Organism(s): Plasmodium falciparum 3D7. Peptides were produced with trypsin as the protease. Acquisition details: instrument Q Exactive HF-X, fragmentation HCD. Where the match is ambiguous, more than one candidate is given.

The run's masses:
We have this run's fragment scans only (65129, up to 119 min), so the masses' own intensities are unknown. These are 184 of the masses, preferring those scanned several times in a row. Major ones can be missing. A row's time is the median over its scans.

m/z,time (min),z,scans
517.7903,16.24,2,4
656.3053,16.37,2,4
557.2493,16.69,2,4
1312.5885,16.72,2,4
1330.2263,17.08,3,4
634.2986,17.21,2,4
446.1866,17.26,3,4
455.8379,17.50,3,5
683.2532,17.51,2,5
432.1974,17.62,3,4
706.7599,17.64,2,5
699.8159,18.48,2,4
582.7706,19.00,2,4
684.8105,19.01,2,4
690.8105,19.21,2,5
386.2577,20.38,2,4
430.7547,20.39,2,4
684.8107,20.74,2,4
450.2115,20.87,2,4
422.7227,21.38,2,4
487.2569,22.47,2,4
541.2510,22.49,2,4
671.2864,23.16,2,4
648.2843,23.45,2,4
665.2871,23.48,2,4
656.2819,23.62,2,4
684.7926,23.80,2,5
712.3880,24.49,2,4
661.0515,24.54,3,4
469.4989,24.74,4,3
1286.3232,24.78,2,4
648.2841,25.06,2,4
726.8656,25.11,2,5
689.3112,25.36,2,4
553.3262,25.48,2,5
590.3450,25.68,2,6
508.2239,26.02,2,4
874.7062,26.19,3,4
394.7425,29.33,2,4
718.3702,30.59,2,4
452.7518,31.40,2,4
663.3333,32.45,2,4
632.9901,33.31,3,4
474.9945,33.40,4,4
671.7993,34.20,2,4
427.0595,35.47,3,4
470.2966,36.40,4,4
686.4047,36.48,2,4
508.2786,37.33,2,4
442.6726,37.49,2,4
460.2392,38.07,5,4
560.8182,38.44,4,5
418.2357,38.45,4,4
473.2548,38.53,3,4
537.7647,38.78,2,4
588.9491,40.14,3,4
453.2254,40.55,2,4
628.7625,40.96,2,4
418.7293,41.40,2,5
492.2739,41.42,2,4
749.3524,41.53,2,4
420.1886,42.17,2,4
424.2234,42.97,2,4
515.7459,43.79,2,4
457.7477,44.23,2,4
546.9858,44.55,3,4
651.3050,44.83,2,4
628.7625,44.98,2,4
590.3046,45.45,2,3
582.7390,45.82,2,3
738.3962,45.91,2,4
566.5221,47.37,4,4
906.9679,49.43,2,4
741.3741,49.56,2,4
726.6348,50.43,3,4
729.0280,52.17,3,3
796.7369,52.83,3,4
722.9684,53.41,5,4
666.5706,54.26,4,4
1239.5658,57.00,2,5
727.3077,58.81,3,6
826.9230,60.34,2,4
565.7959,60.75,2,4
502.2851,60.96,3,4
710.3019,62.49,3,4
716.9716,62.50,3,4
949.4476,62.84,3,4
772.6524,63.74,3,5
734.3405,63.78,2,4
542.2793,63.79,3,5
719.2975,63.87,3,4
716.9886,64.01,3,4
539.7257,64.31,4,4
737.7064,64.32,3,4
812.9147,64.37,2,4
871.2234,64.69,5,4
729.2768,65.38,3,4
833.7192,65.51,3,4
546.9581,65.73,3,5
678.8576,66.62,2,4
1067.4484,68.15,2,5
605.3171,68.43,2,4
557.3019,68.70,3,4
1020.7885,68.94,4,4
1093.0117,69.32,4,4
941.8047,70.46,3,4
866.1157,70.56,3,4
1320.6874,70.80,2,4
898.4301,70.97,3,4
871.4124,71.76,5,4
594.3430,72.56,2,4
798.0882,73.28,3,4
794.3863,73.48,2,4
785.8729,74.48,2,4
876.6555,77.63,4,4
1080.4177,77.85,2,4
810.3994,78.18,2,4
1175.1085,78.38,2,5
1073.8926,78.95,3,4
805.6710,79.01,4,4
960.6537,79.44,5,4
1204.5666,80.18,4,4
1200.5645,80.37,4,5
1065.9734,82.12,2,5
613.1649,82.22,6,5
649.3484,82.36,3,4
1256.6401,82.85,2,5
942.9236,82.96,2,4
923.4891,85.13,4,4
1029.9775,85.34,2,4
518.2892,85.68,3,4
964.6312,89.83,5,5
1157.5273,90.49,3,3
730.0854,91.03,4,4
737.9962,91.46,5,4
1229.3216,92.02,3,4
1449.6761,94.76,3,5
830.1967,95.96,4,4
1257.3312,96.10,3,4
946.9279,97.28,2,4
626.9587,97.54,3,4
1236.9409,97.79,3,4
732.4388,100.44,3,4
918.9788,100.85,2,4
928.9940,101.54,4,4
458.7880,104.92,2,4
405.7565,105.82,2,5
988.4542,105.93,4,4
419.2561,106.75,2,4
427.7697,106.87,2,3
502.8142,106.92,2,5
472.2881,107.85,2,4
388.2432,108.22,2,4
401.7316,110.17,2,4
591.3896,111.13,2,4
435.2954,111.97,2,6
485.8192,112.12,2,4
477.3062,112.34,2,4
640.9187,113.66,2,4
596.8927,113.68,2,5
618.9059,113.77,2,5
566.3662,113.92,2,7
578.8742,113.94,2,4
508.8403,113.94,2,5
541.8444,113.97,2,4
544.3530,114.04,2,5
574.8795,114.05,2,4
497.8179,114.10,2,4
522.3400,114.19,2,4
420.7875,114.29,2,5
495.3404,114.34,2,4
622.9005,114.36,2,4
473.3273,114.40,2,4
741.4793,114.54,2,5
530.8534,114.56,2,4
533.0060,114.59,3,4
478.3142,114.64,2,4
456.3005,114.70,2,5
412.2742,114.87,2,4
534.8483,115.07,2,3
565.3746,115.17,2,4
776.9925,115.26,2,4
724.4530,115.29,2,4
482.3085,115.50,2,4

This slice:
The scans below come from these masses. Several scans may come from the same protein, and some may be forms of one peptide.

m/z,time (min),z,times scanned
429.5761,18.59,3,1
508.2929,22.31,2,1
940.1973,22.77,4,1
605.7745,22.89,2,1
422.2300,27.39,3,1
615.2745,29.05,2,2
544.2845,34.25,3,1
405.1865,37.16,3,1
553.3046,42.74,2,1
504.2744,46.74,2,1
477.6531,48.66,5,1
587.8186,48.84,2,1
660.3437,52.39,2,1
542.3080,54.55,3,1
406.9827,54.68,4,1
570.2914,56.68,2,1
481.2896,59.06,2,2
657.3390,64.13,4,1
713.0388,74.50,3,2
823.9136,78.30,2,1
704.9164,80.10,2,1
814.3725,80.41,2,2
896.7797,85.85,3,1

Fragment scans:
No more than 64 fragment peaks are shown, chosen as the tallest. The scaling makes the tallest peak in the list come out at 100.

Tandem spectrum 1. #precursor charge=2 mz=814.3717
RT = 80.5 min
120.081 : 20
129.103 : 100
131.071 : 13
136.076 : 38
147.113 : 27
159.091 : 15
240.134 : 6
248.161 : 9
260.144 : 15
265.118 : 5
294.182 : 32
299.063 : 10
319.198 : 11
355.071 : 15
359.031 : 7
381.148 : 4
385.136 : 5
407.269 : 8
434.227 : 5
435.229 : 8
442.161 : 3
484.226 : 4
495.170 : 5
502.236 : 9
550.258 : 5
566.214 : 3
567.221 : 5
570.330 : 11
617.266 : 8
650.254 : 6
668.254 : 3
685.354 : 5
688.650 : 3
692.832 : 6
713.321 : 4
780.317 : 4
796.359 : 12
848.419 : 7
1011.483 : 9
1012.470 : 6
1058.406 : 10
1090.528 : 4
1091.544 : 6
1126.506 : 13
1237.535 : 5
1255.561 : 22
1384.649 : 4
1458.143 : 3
Likeliest peptide: (ac)-AMKEDYYDYLFK
Confidence: confident
Fragment assignments: 120.081 [Imm-F] | 129.103 [y1-H2O] | 136.076 [Imm-Y] | 147.113 [y1] | 260.144 [internal MK] | 294.182 [y2] | 407.269 [y3] | 442.161 [internal DYY] | 484.226 [b4-H2O] | 502.236 [b4] | 570.330 [y4] | 617.266 [b5] | 685.354 [y5] | 780.317 [b6] | 848.419 [y6] | 1011.483 [y7] | 1058.406 [b8] | 1126.506 [y8] | 1237.535 [y9-H2O] | 1255.561 [y9]

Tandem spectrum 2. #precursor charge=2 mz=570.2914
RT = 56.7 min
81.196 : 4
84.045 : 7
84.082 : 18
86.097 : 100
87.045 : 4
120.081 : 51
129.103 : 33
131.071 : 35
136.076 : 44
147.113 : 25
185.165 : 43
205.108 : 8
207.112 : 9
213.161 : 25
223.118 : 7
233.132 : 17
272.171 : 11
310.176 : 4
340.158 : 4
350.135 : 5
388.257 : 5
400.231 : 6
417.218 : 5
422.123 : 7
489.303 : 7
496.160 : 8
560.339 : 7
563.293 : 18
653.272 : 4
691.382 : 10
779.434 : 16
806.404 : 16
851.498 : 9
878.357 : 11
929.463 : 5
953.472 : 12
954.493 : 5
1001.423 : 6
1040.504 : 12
Likeliest peptide: VSFDMATLQK
Confidence: confident
Fragment assignments: 84.045 [Imm-Q-NH3] | 84.082 [Imm-K-NH3] | 86.097 [Imm-L/I] | 120.081 [Imm-F] | 129.103 [y1-H2O] | 147.113 [y1] | 350.135 [internal SFD] | 388.257 [y3] | 417.218 [internal MATL] | 489.303 [y4] | 560.339 [y5] | 691.382 [y6] | 806.404 [y7] | 953.472 [y8] | 1040.504 [y9]

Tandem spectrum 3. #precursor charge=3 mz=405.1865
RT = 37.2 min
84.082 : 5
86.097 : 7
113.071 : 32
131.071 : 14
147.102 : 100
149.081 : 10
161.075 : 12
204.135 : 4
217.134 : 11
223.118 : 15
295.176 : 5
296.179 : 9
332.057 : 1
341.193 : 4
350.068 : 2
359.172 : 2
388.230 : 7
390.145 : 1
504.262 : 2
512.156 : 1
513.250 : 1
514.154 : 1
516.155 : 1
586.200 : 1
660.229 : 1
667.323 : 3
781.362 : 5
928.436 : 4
Likeliest peptide: GMPFNYYHGK
Confidence: probable
Fragment assignments: 84.082 [Imm-K-NH3] | 161.075 [a2] | 204.135 [y2] | 341.193 [y3] | 504.262 [y4] | 513.250 [y8^2] | 667.323 [y5] | 781.362 [y6] | 928.436 [y7]

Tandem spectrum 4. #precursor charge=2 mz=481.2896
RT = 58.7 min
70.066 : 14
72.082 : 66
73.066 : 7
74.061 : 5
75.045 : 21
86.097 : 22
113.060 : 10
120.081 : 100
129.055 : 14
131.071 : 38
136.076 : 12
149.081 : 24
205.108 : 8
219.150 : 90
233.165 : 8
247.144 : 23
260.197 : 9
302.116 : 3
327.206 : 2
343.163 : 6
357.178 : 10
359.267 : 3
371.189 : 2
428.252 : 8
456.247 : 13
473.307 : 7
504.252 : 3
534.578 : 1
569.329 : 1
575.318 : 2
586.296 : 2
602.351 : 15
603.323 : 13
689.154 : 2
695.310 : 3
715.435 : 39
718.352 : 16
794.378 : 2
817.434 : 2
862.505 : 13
Likeliest peptide: VFLENVIK
Confidence: confident
Fragment assignments: 72.082 [Imm-V] | 86.097 [Imm-L/I] | 120.081 [Imm-F] | 219.150 [a2] | 247.144 [b2] | 260.197 [y2] | 343.163 [internal ENV] | 357.178 [internal LEN] | 359.267 [y3] | 456.247 [internal LENV] | 473.307 [y4] | 602.351 [y5] | 715.435 [y6] | 862.505 [y7]

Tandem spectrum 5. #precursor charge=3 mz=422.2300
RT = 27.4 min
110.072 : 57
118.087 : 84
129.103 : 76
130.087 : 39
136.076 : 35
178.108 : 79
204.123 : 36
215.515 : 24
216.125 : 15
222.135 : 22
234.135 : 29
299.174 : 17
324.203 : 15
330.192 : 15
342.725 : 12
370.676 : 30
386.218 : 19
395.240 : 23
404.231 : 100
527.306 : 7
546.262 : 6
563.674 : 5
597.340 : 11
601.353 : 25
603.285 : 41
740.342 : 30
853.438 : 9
Likeliest peptide: LNALIHGGGQER
Confidence: probable
Fragment assignments: 110.072 [Imm-H] | 299.174 [b3] | 370.676 [y7^2] | 546.262 [y5] | 603.285 [y6] | 740.342 [y7] | 853.438 [y8]

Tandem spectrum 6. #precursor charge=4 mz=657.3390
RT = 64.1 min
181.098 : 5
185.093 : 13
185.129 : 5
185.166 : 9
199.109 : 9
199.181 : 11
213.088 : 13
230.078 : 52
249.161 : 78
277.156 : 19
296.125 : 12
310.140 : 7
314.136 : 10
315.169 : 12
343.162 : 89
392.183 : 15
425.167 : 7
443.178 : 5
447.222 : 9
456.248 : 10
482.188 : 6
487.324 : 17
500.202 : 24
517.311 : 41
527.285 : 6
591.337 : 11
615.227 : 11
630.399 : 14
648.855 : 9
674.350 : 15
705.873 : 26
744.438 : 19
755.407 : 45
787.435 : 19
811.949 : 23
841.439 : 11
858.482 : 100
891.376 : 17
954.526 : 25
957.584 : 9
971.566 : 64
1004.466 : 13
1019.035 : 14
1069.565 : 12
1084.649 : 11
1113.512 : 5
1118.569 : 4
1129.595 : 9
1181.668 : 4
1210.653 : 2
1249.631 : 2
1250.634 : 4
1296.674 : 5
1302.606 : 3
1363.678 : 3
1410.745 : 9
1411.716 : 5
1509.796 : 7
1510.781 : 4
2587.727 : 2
Likeliest peptide: LYDPTEGDIIVNDSHNLKDINLK
Confidence: confident
Fragment assignments: 249.161 [a2] | 277.156 [b2] | 296.125 [internal DPT-H2O] | 314.136 [internal DPT] | 343.162 [internal DIN] | 392.183 [b3] | 443.178 [internal DPTE] | 456.248 [internal DINL] | 487.324 [y4] | 500.202 [internal PTEGD] | 591.337 [y10^2] | 648.855 [y11^2] | 705.873 [y12^2] | 755.407 [y13^2] | 811.949 [y14^2] | 891.376 [b8] | 954.526 [y17^2] | 957.584 [y8] | 1004.466 [b9] | 1019.035 [y18^2] | 1069.565 [y19^2] | 1181.668 [y10] | 1296.674 [y11] | 1410.745 [y12] | 1509.796 [y13]

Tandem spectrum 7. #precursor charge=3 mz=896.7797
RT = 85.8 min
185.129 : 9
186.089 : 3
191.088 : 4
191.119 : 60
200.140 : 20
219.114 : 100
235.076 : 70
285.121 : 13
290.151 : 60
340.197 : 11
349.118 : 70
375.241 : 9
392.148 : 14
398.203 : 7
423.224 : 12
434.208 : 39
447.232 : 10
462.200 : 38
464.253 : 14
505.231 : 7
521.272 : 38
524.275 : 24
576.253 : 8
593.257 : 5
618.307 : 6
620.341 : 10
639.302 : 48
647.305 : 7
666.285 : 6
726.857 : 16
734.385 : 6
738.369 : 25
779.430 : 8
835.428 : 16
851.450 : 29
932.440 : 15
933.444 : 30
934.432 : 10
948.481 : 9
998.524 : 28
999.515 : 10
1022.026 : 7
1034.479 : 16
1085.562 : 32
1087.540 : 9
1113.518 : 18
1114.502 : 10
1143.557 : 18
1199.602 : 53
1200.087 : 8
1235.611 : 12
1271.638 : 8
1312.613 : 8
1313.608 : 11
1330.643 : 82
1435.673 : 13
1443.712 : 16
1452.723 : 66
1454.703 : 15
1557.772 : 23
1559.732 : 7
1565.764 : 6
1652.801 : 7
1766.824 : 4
Likeliest peptide: FAAIDEFIESLPNKYDTNVGPYGK
Confidence: confident
Fragment assignments: 191.119 [a2] | 219.114 [b2] | 290.151 [b3] | 340.197 [internal PNK] | 392.148 [internal DEF] | 447.232 [y4-NH3] | 464.253 [y4] | 505.231 [internal IDEF] | 521.272 [y5] | 620.341 [y6] | 647.305 [b6] | 726.857 [y13^2] | 734.385 [y7] | 835.428 [y8] | 932.440 [y9-H2O] | 933.444 [y9-NH3] | 1113.518 [y10] | 1143.557 [y20^2] | 1200.087 [y21^2] | 1235.611 [y22^2] | 1435.673 [y13-NH3] | 1452.723 [y13] | 1557.772 [b14-H2O] | 1652.801 [y15]
Another precursor seems to contribute: SM(ox)NIMNSFLVDTFEK, 2+, precursor 896.42. Ions: 235.076 [b2] | 349.118 [b3] | 423.224 [y3] | 462.200 [b4] | 524.275 [y4] | 639.302 [y5] | 738.369 [y6] | 851.450 [y7] | 998.524 [y8] | 1199.602 [y10] | 1330.643 [y11] | 1443.712 [y12]

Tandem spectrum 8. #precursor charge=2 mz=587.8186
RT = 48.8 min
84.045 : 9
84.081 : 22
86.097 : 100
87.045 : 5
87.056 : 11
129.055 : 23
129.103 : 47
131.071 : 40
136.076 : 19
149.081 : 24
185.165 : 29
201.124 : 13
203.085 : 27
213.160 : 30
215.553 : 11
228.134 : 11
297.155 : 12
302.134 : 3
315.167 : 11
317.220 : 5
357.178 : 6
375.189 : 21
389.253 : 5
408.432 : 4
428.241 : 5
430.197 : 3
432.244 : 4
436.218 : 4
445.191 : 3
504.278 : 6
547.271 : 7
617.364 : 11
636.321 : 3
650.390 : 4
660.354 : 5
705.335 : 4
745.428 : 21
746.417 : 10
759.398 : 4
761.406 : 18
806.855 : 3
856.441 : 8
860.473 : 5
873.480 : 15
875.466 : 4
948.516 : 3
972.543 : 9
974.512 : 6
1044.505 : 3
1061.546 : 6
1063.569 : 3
Likeliest peptide: ISNVTIDDIGK
Confidence: confident
Fragment assignments: 84.081 [Imm-K-NH3] | 86.097 [Imm-L/I] | 87.056 [Imm-N] | 129.103 [y1-H2O] | 201.124 [b2] | 297.155 [b3-H2O] | 315.167 [b3] | 317.220 [y3] | 432.244 [y4] | 445.191 [internal TIDD] | 547.271 [y5] | 660.354 [y6] | 761.406 [y7] | 860.473 [y8] | 974.512 [y9] | 1044.505 [y10-NH3] | 1061.546 [y10]

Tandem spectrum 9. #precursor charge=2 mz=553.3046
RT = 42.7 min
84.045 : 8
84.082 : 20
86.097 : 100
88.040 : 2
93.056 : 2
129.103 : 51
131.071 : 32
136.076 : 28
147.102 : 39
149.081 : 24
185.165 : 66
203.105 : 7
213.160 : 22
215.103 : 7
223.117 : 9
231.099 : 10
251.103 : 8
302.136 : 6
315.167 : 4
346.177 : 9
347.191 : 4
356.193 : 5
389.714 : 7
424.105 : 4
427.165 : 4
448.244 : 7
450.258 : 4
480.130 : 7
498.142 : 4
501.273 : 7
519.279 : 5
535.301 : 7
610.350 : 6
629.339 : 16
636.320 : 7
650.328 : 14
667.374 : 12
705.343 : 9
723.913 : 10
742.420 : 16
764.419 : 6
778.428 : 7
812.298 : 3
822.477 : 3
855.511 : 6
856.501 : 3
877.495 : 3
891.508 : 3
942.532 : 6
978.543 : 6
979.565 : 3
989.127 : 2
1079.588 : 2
Likeliest peptide: VDIKDVNFR
Confidence: probable
Fragment assignments: 84.082 [Imm-K-NH3] | 86.097 [Imm-L/I] | 88.040 [Imm-D] | 215.103 [b2] | 389.714 [y6^2] | 535.301 [y4] | 650.328 [y5] | 778.428 [y6] | 891.508 [y7]

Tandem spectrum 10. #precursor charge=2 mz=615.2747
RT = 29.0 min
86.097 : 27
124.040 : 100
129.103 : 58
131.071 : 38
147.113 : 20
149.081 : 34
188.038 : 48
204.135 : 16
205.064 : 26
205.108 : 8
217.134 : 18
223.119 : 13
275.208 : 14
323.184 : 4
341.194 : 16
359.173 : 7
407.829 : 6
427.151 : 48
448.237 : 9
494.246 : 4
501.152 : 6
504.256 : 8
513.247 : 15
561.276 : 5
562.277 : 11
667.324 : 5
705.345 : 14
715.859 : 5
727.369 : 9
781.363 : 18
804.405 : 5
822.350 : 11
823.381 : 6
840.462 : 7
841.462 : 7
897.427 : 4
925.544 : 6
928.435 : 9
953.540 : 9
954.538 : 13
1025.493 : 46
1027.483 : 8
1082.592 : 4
Against scan 3, this peptide measures about 16.00 Da heavier. Shared peaks include that scan's y2, y3, y4, y5, y6, y7 and y8^2.
Likeliest peptide: GM(ox)PFNYYHGK
Confidence: confident
Fragment assignments: 129.103 [y1-H2O] | 147.113 [y1] | 204.135 [y2] | 205.064 [b2] | 323.184 [y3-H2O] | 341.194 [y3] | 359.173 [internal PFN] | 504.256 [y4] | 513.247 [y8^2] | 667.324 [y5] | 781.363 [y6] | 928.435 [y7] | 1025.493 [y8]

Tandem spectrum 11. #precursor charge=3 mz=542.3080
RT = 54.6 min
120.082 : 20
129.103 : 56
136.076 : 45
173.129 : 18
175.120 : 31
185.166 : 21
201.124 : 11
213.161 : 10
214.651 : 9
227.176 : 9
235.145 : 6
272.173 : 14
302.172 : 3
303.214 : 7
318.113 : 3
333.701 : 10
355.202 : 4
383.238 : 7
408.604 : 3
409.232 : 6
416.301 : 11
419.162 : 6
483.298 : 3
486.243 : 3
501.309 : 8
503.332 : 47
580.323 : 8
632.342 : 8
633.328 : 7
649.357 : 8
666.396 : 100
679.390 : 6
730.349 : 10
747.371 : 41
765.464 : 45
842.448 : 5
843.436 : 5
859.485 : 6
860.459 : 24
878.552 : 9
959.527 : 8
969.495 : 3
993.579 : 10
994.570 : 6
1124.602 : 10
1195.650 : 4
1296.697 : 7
Likeliest peptide: KTVTAMDIVYSLKR
Confidence: confident
Fragment assignments: 136.076 [Imm-Y] | 173.129 [internal TV-CO] | 175.120 [y1] | 185.166 [internal IV-CO] | 201.124 [internal TV] | 213.161 [internal IV] | 302.172 [internal TVT] | 303.214 [y2] | 318.113 [internal AMD] | 333.701 [y5^2] | 383.238 [y6^2] | 416.301 [y3] | 419.162 [internal TAMD] | 483.298 [b5-H2O] | 501.309 [b5] | 503.332 [y4] | 632.342 [b6] | 649.357 [y5-NH3] | 666.396 [y5] | 730.349 [b7-NH3] | 747.371 [b7] | 765.464 [y6] | 842.448 [b8-H2O] | 843.436 [b8-NH3] | 860.459 [b8] | 878.552 [y7] | 959.527 [b9] | 993.579 [y8] | 1124.602 [y9] | 1195.650 [y10] | 1296.697 [y11]

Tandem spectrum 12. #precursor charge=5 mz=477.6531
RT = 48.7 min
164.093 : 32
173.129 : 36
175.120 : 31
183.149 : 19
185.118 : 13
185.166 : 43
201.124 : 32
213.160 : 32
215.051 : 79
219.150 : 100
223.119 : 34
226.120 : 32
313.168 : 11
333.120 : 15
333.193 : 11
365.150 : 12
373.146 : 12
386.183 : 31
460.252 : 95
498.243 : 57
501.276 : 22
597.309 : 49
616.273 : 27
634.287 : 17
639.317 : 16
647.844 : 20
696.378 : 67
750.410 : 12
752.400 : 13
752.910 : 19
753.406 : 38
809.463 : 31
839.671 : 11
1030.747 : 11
Likeliest peptide: FVEFNKDPLNQDKIVVAHDR
Confidence: probable
Fragment assignments: 175.120 [y1] | 219.150 [a2] | 498.243 [y4] | 597.309 [y5] | 647.844 [y11^2] | 696.378 [y6] | 752.910 [y13^2] | 809.463 [y7]

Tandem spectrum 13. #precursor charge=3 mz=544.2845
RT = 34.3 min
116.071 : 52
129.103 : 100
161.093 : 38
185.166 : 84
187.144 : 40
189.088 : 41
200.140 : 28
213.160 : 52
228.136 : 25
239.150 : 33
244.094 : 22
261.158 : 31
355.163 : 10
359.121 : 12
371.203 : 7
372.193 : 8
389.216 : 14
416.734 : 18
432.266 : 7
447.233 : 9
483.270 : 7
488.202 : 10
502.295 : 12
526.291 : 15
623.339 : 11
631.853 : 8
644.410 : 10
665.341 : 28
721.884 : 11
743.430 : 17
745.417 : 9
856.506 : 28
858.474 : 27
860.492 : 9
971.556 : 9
Likeliest peptide: STINEDINNKLQNK
Confidence: confident
Fragment assignments: 129.103 [y1-H2O] | 161.093 [a2] | 189.088 [b2] | 261.158 [y2] | 359.121 [internal NED] | 371.203 [y3-H2O] | 372.193 [y3-NH3] | 389.216 [y3] | 502.295 [y4] | 665.341 [y11^2] | 721.884 [y12^2] | 858.474 [y7] | 971.556 [y8]

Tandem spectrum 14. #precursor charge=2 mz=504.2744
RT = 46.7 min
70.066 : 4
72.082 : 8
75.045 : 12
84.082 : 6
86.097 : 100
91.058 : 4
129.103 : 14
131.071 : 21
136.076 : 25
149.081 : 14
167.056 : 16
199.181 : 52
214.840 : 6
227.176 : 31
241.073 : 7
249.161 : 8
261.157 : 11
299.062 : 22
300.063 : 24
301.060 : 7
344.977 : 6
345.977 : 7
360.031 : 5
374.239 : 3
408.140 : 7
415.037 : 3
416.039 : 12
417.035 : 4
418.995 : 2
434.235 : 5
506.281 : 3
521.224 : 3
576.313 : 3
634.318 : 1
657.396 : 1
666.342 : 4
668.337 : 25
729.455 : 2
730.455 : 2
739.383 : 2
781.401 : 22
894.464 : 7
Likeliest peptide: ILDEYINK
Confidence: likely
Fragment assignments: 84.082 [Imm-K-NH3] | 86.097 [Imm-L/I] | 129.103 [y1-H2O] | 136.076 [Imm-Y] | 199.181 [a2] | 227.176 [b2] | 261.157 [y2] | 374.239 [y3] | 408.140 [internal DEY] | 521.224 [internal LDEY] | 634.318 [b5] | 666.342 [y5] | 894.464 [y7]

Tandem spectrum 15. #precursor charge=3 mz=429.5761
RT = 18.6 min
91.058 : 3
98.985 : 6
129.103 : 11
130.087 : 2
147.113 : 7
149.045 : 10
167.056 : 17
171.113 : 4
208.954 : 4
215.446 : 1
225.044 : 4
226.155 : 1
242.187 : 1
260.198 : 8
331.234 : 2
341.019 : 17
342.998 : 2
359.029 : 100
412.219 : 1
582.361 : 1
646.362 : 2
Likeliest peptide: KTEGPKPAAM(ox)IK
Confidence: probable
Fragment assignments: 129.103 [y1-H2O] | 130.087 [y1-NH3] | 147.113 [y1] | 242.187 [y2-H2O] | 260.198 [y2] | 582.361 [y6-CH4SO] | 646.362 [y6]

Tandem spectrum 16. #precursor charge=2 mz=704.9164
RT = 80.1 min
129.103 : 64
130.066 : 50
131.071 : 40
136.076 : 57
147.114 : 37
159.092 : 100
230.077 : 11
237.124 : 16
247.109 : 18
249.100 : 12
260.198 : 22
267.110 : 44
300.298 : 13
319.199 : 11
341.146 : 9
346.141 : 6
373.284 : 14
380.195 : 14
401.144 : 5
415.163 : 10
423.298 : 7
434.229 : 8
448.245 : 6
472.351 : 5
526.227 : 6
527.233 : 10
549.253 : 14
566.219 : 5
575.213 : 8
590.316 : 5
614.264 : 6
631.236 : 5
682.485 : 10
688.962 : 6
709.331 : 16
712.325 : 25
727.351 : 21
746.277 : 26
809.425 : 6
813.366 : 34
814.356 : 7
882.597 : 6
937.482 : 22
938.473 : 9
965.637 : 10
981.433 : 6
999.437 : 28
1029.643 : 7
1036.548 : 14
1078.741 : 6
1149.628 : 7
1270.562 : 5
Likeliest peptide: (ac)-SHLM(ox)SLPIVLLK
Confidence: confident
Fragment assignments: 129.103 [y1-H2O] | 147.114 [y1] | 249.100 [b2-H2O] | 260.198 [y2] | 267.110 [b2] | 373.284 [y3] | 380.195 [b3] | 423.298 [internal LPIV] | 472.351 [y4] | 527.233 [b4] | 614.264 [b5] | 682.485 [y6] | 709.331 [b6-H2O] | 727.351 [b6] | 882.597 [y8] | 937.482 [b8] | 1029.643 [y9] | 1036.548 [b9] | 1149.628 [b10]

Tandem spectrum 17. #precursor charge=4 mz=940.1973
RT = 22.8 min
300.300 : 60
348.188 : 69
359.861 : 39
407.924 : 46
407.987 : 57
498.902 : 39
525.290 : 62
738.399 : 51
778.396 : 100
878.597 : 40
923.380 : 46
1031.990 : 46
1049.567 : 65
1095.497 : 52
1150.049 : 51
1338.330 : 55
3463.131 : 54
Likeliest peptide: no peptide assigned

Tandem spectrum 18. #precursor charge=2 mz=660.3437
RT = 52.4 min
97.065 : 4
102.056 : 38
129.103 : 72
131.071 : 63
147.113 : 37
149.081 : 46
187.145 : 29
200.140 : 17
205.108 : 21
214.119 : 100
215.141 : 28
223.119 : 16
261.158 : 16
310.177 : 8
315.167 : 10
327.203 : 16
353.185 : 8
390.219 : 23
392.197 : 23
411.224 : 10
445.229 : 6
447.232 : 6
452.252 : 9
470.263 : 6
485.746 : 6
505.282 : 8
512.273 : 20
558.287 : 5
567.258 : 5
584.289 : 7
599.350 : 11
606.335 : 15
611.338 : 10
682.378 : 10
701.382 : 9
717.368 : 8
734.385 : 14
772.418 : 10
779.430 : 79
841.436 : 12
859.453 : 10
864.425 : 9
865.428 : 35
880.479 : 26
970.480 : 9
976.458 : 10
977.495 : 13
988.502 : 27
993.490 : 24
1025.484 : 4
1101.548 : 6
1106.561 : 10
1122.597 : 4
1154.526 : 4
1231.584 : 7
Likeliest peptide: VNIQMQTIMNK
Confidence: confident
Fragment assignments: 129.103 [y1-H2O] | 147.113 [y1] | 214.119 [b2] | 261.158 [y2] | 310.177 [b3-NH3] | 327.203 [b3] | 392.197 [y3] | 505.282 [y4] | 606.335 [y5] | 717.368 [y6-NH3] | 734.385 [y6] | 865.428 [y7] | 976.458 [y8-NH3] | 993.490 [y8] | 1106.561 [y9]

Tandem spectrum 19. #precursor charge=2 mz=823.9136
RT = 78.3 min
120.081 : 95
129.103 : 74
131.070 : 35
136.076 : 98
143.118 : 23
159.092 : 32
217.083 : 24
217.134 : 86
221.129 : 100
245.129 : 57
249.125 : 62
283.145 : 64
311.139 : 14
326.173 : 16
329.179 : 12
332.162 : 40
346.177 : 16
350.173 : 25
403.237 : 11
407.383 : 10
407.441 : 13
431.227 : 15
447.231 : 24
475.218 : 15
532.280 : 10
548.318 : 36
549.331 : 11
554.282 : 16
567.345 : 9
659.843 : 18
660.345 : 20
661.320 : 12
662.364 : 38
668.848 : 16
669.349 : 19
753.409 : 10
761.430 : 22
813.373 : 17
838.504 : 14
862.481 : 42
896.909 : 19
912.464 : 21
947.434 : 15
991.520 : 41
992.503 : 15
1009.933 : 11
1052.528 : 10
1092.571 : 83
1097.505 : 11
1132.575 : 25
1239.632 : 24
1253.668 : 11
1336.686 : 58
Likeliest peptide: FYPFTETVNPYLR
Confidence: confident
Fragment assignments: 120.081 [Imm-F] | 136.076 [Imm-Y] | 217.134 [internal PF-CO] | 221.129 [internal FT-CO] | 245.129 [internal PF] | 249.125 [internal FT] | 283.145 [a2] | 311.139 [b2] | 346.177 [internal PFT] | 475.218 [internal PFTE] | 548.318 [y4] | 659.843 [y11-H2O^2] | 660.345 [y11-H2O^2 M+1] | 662.364 [y5] | 668.848 [y11^2] | 669.349 [y11^2 M+1] | 761.430 [y6] | 862.481 [y7] | 991.520 [y8] | 1092.571 [y9] | 1239.632 [y10] | 1336.686 [y11]

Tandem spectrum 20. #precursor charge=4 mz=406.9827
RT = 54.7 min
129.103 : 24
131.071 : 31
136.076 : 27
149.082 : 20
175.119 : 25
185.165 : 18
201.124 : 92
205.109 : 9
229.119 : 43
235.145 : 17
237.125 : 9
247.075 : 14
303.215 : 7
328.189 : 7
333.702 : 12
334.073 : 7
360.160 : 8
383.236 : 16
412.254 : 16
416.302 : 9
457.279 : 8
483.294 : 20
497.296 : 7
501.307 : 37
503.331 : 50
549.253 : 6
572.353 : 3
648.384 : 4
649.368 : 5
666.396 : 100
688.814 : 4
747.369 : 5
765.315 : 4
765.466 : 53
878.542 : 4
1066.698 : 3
Same neutral mass as scan 11, at another charge and at about the same time. The peaks in common include scan 11's y2, y3, y4, y5, y5^2, y6, y6^2 and y7.
Likeliest peptide: KTVTAMDIVYSLKR
Confidence: confident
Fragment assignments: 136.076 [Imm-Y] | 175.119 [y1] | 201.124 [internal TV] | 229.119 [internal DI] | 247.075 [internal MD] | 303.215 [y2] | 328.189 [internal DIV] | 333.702 [y5^2] | 360.160 [internal MDI] | 383.236 [y6^2] | 412.254 [b4-H2O] | 416.302 [y3] | 483.294 [b5-H2O] | 497.296 [y8^2] | 501.307 [b5] | 503.331 [y4] | 648.384 [y5-H2O] | 649.368 [y5-NH3] | 666.396 [y5] | 747.369 [b7] | 765.466 [y6] | 878.542 [y7]

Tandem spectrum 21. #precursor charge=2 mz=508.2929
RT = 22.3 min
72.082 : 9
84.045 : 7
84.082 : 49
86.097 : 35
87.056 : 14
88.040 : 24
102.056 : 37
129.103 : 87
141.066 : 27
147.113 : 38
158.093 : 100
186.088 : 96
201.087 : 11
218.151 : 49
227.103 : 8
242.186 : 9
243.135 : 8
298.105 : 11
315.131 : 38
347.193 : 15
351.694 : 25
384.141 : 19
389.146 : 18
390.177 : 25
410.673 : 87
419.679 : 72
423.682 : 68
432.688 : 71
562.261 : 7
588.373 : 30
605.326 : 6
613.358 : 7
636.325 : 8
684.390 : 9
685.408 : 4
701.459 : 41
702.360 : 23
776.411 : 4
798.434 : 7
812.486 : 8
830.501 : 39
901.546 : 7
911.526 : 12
Likeliest peptide: NAELIKEAK
Confidence: confident
Fragment assignments: 84.045 [Imm-E-H2O] | 84.082 [Imm-K-NH3] | 86.097 [Imm-L/I] | 87.056 [a1] | 102.056 [Imm-E] | 129.103 [y1-H2O] | 147.113 [y1] | 158.093 [a2] | 186.088 [b2] | 201.087 [internal AE] | 218.151 [y2] | 242.186 [internal IK] | 243.135 [internal EL] | 298.105 [b3-NH3] | 315.131 [b3] | 347.193 [y3] | 588.373 [y5] | 701.459 [y6] | 798.434 [b7] | 812.486 [y7-H2O] | 830.501 [y7] | 901.546 [y8]

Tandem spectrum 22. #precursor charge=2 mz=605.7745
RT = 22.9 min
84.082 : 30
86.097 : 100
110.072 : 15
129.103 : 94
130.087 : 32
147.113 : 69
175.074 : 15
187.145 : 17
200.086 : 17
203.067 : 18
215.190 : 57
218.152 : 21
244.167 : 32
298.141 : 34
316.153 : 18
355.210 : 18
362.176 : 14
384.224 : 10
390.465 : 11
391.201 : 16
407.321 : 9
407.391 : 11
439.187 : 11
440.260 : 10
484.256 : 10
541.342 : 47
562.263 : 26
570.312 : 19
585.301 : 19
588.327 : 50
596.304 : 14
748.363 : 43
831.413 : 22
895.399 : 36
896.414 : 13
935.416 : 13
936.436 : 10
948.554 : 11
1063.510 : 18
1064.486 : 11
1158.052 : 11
Likeliest peptide: DSIM(ox)YTEHAK
Confidence: confident
Fragment assignments: 84.082 [Imm-K-NH3] | 86.097 [Imm-L/I] | 110.072 [Imm-H] | 129.103 [y1-H2O] | 130.087 [y1-NH3] | 147.113 [y1] | 175.074 [a2] | 203.067 [b2] | 218.152 [y2] | 298.141 [b3-H2O] | 316.153 [b3] | 355.210 [y3] | 484.256 [y4] | 585.301 [y5] | 748.363 [y6] | 895.399 [y7]

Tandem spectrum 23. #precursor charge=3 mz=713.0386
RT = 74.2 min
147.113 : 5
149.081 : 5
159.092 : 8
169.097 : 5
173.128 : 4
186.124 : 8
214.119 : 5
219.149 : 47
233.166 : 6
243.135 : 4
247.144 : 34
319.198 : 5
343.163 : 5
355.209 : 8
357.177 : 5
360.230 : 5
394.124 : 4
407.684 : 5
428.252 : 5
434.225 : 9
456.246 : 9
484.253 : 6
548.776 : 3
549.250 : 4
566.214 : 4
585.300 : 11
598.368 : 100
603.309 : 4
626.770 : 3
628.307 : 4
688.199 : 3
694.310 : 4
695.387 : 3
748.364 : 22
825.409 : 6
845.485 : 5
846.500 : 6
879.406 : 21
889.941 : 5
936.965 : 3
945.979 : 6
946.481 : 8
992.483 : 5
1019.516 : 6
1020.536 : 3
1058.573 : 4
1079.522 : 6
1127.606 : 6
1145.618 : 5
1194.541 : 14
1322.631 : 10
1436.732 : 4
Against scan 22, the neutral mass is about 926.56 Da heavier. Recurring here: scan 22's y1, y3, y4, y5 and y6.
Likeliest peptide: VFLENVIKDSIMYTEHAK
Confidence: confident
Fragment assignments: 147.113 [y1] | 186.124 [internal NV-CO] | 214.119 [internal NV] | 219.149 [a2] | 243.135 [internal LE] | 247.144 [b2] | 343.163 [internal ENV] | 355.209 [y3] | 357.177 [internal LEN] | 360.230 [b3] | 456.246 [internal LENV] | 484.253 [y4] | 585.300 [y5] | 603.309 [b5] | 695.387 [b12^2] | 748.364 [y6] | 879.406 [y7] | 936.965 [y16-H2O^2] | 945.979 [y16^2] | 946.481 [y16^2 M+1] | 992.483 [y8] | 1019.516 [y17^2] | 1058.573 [b9] | 1079.522 [y9] | 1127.606 [b10-H2O] | 1145.618 [b10] | 1194.541 [y10] | 1322.631 [y11]

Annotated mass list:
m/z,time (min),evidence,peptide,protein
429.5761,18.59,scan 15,KTEGPKPAAM(ox)IK,60S ribosomal protein L21 (Q8ILK3)
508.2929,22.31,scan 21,NAELIKEAK,60S ribosomal protein L21 (Q8ILK3)
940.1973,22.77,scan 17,unknown,-
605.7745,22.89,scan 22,DSIM(ox)YTEHAK,Histone H4 (Q8IIV2)
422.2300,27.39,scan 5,LNALIHGGGQER,IscS
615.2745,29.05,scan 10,GM(ox)PFNYYHGK,60S ribosomal protein L21 (Q8ILK3)
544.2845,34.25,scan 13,STINEDINNKLQNK,SEY1
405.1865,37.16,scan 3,GMPFNYYHGK,60S ribosomal protein L21 (Q8ILK3)
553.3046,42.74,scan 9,VDIKDVNFR,PF3D7_0523000
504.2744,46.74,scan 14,ILDEYINK (uncertain),"SEY1, if the peptide is right"
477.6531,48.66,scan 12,FVEFNKDPLNQDKIVVAHDR,Eukaryotic translation initiation factor 3 subunit I (Q8IBT2)
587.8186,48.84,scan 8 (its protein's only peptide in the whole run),ISNVTIDDIGK,"Pre-mRNA-splicing factor CWC22, putative (Q8I540) (rests on one peptide)"
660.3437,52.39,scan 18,VNIQMQTIMNK,Uncharacterized protein (Q8IIU5)
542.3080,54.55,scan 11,KTVTAMDIVYSLKR,Histone H4 (Q8IIV2)
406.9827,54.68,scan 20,KTVTAMDIVYSLKR,Histone H4 (Q8IIV2)
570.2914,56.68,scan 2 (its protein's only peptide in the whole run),VSFDMATLQK,Translocon component PTEX150 (Q8ILA1) (rests on one peptide)
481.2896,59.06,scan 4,VFLENVIK,Histone H4 (Q8IIV2)
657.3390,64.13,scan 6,LYDPTEGDIIVNDSHNLKDINLK,PF3D7_0523000
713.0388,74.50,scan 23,VFLENVIKDSIMYTEHAK,Histone H4 (Q8IIV2)
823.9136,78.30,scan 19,FYPFTETVNPYLR,PF14_0013
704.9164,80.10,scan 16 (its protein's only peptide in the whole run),(ac)-SHLM(ox)SLPIVLLK,MAL3P3.6 (rests on one peptide)
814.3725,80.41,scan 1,(ac)-AMKEDYYDYLFK,Ras-related protein Rab-11A (Q76NM4)
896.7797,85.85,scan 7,FAAIDEFIESLPNKYDTNVGPYGK,PF3D7_0523000

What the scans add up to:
- Scans 3, 10, 15 and 21: 3 peptides of 60S ribosomal protein L21 (PF3D7_1426000, Q8ILK3). These scans cover residues 52-61, 113-121 and 132-143 of its 161 residues.
- Scans 4, 11, 20, 22 and 23: 4 peptides of Histone H4 (PF3D7_1105000, Q8IIV2). These scans cover residues 61-78 and 80-93 of its 103 residues.
- Scans 6, 7 and 9: 3 peptides of Multidrug resistance protein 1 (PF3D7_0523000, Q7K6A5). These scans cover residues 429-451, 1126-1134 and 1287-1310 of its 1419 residues.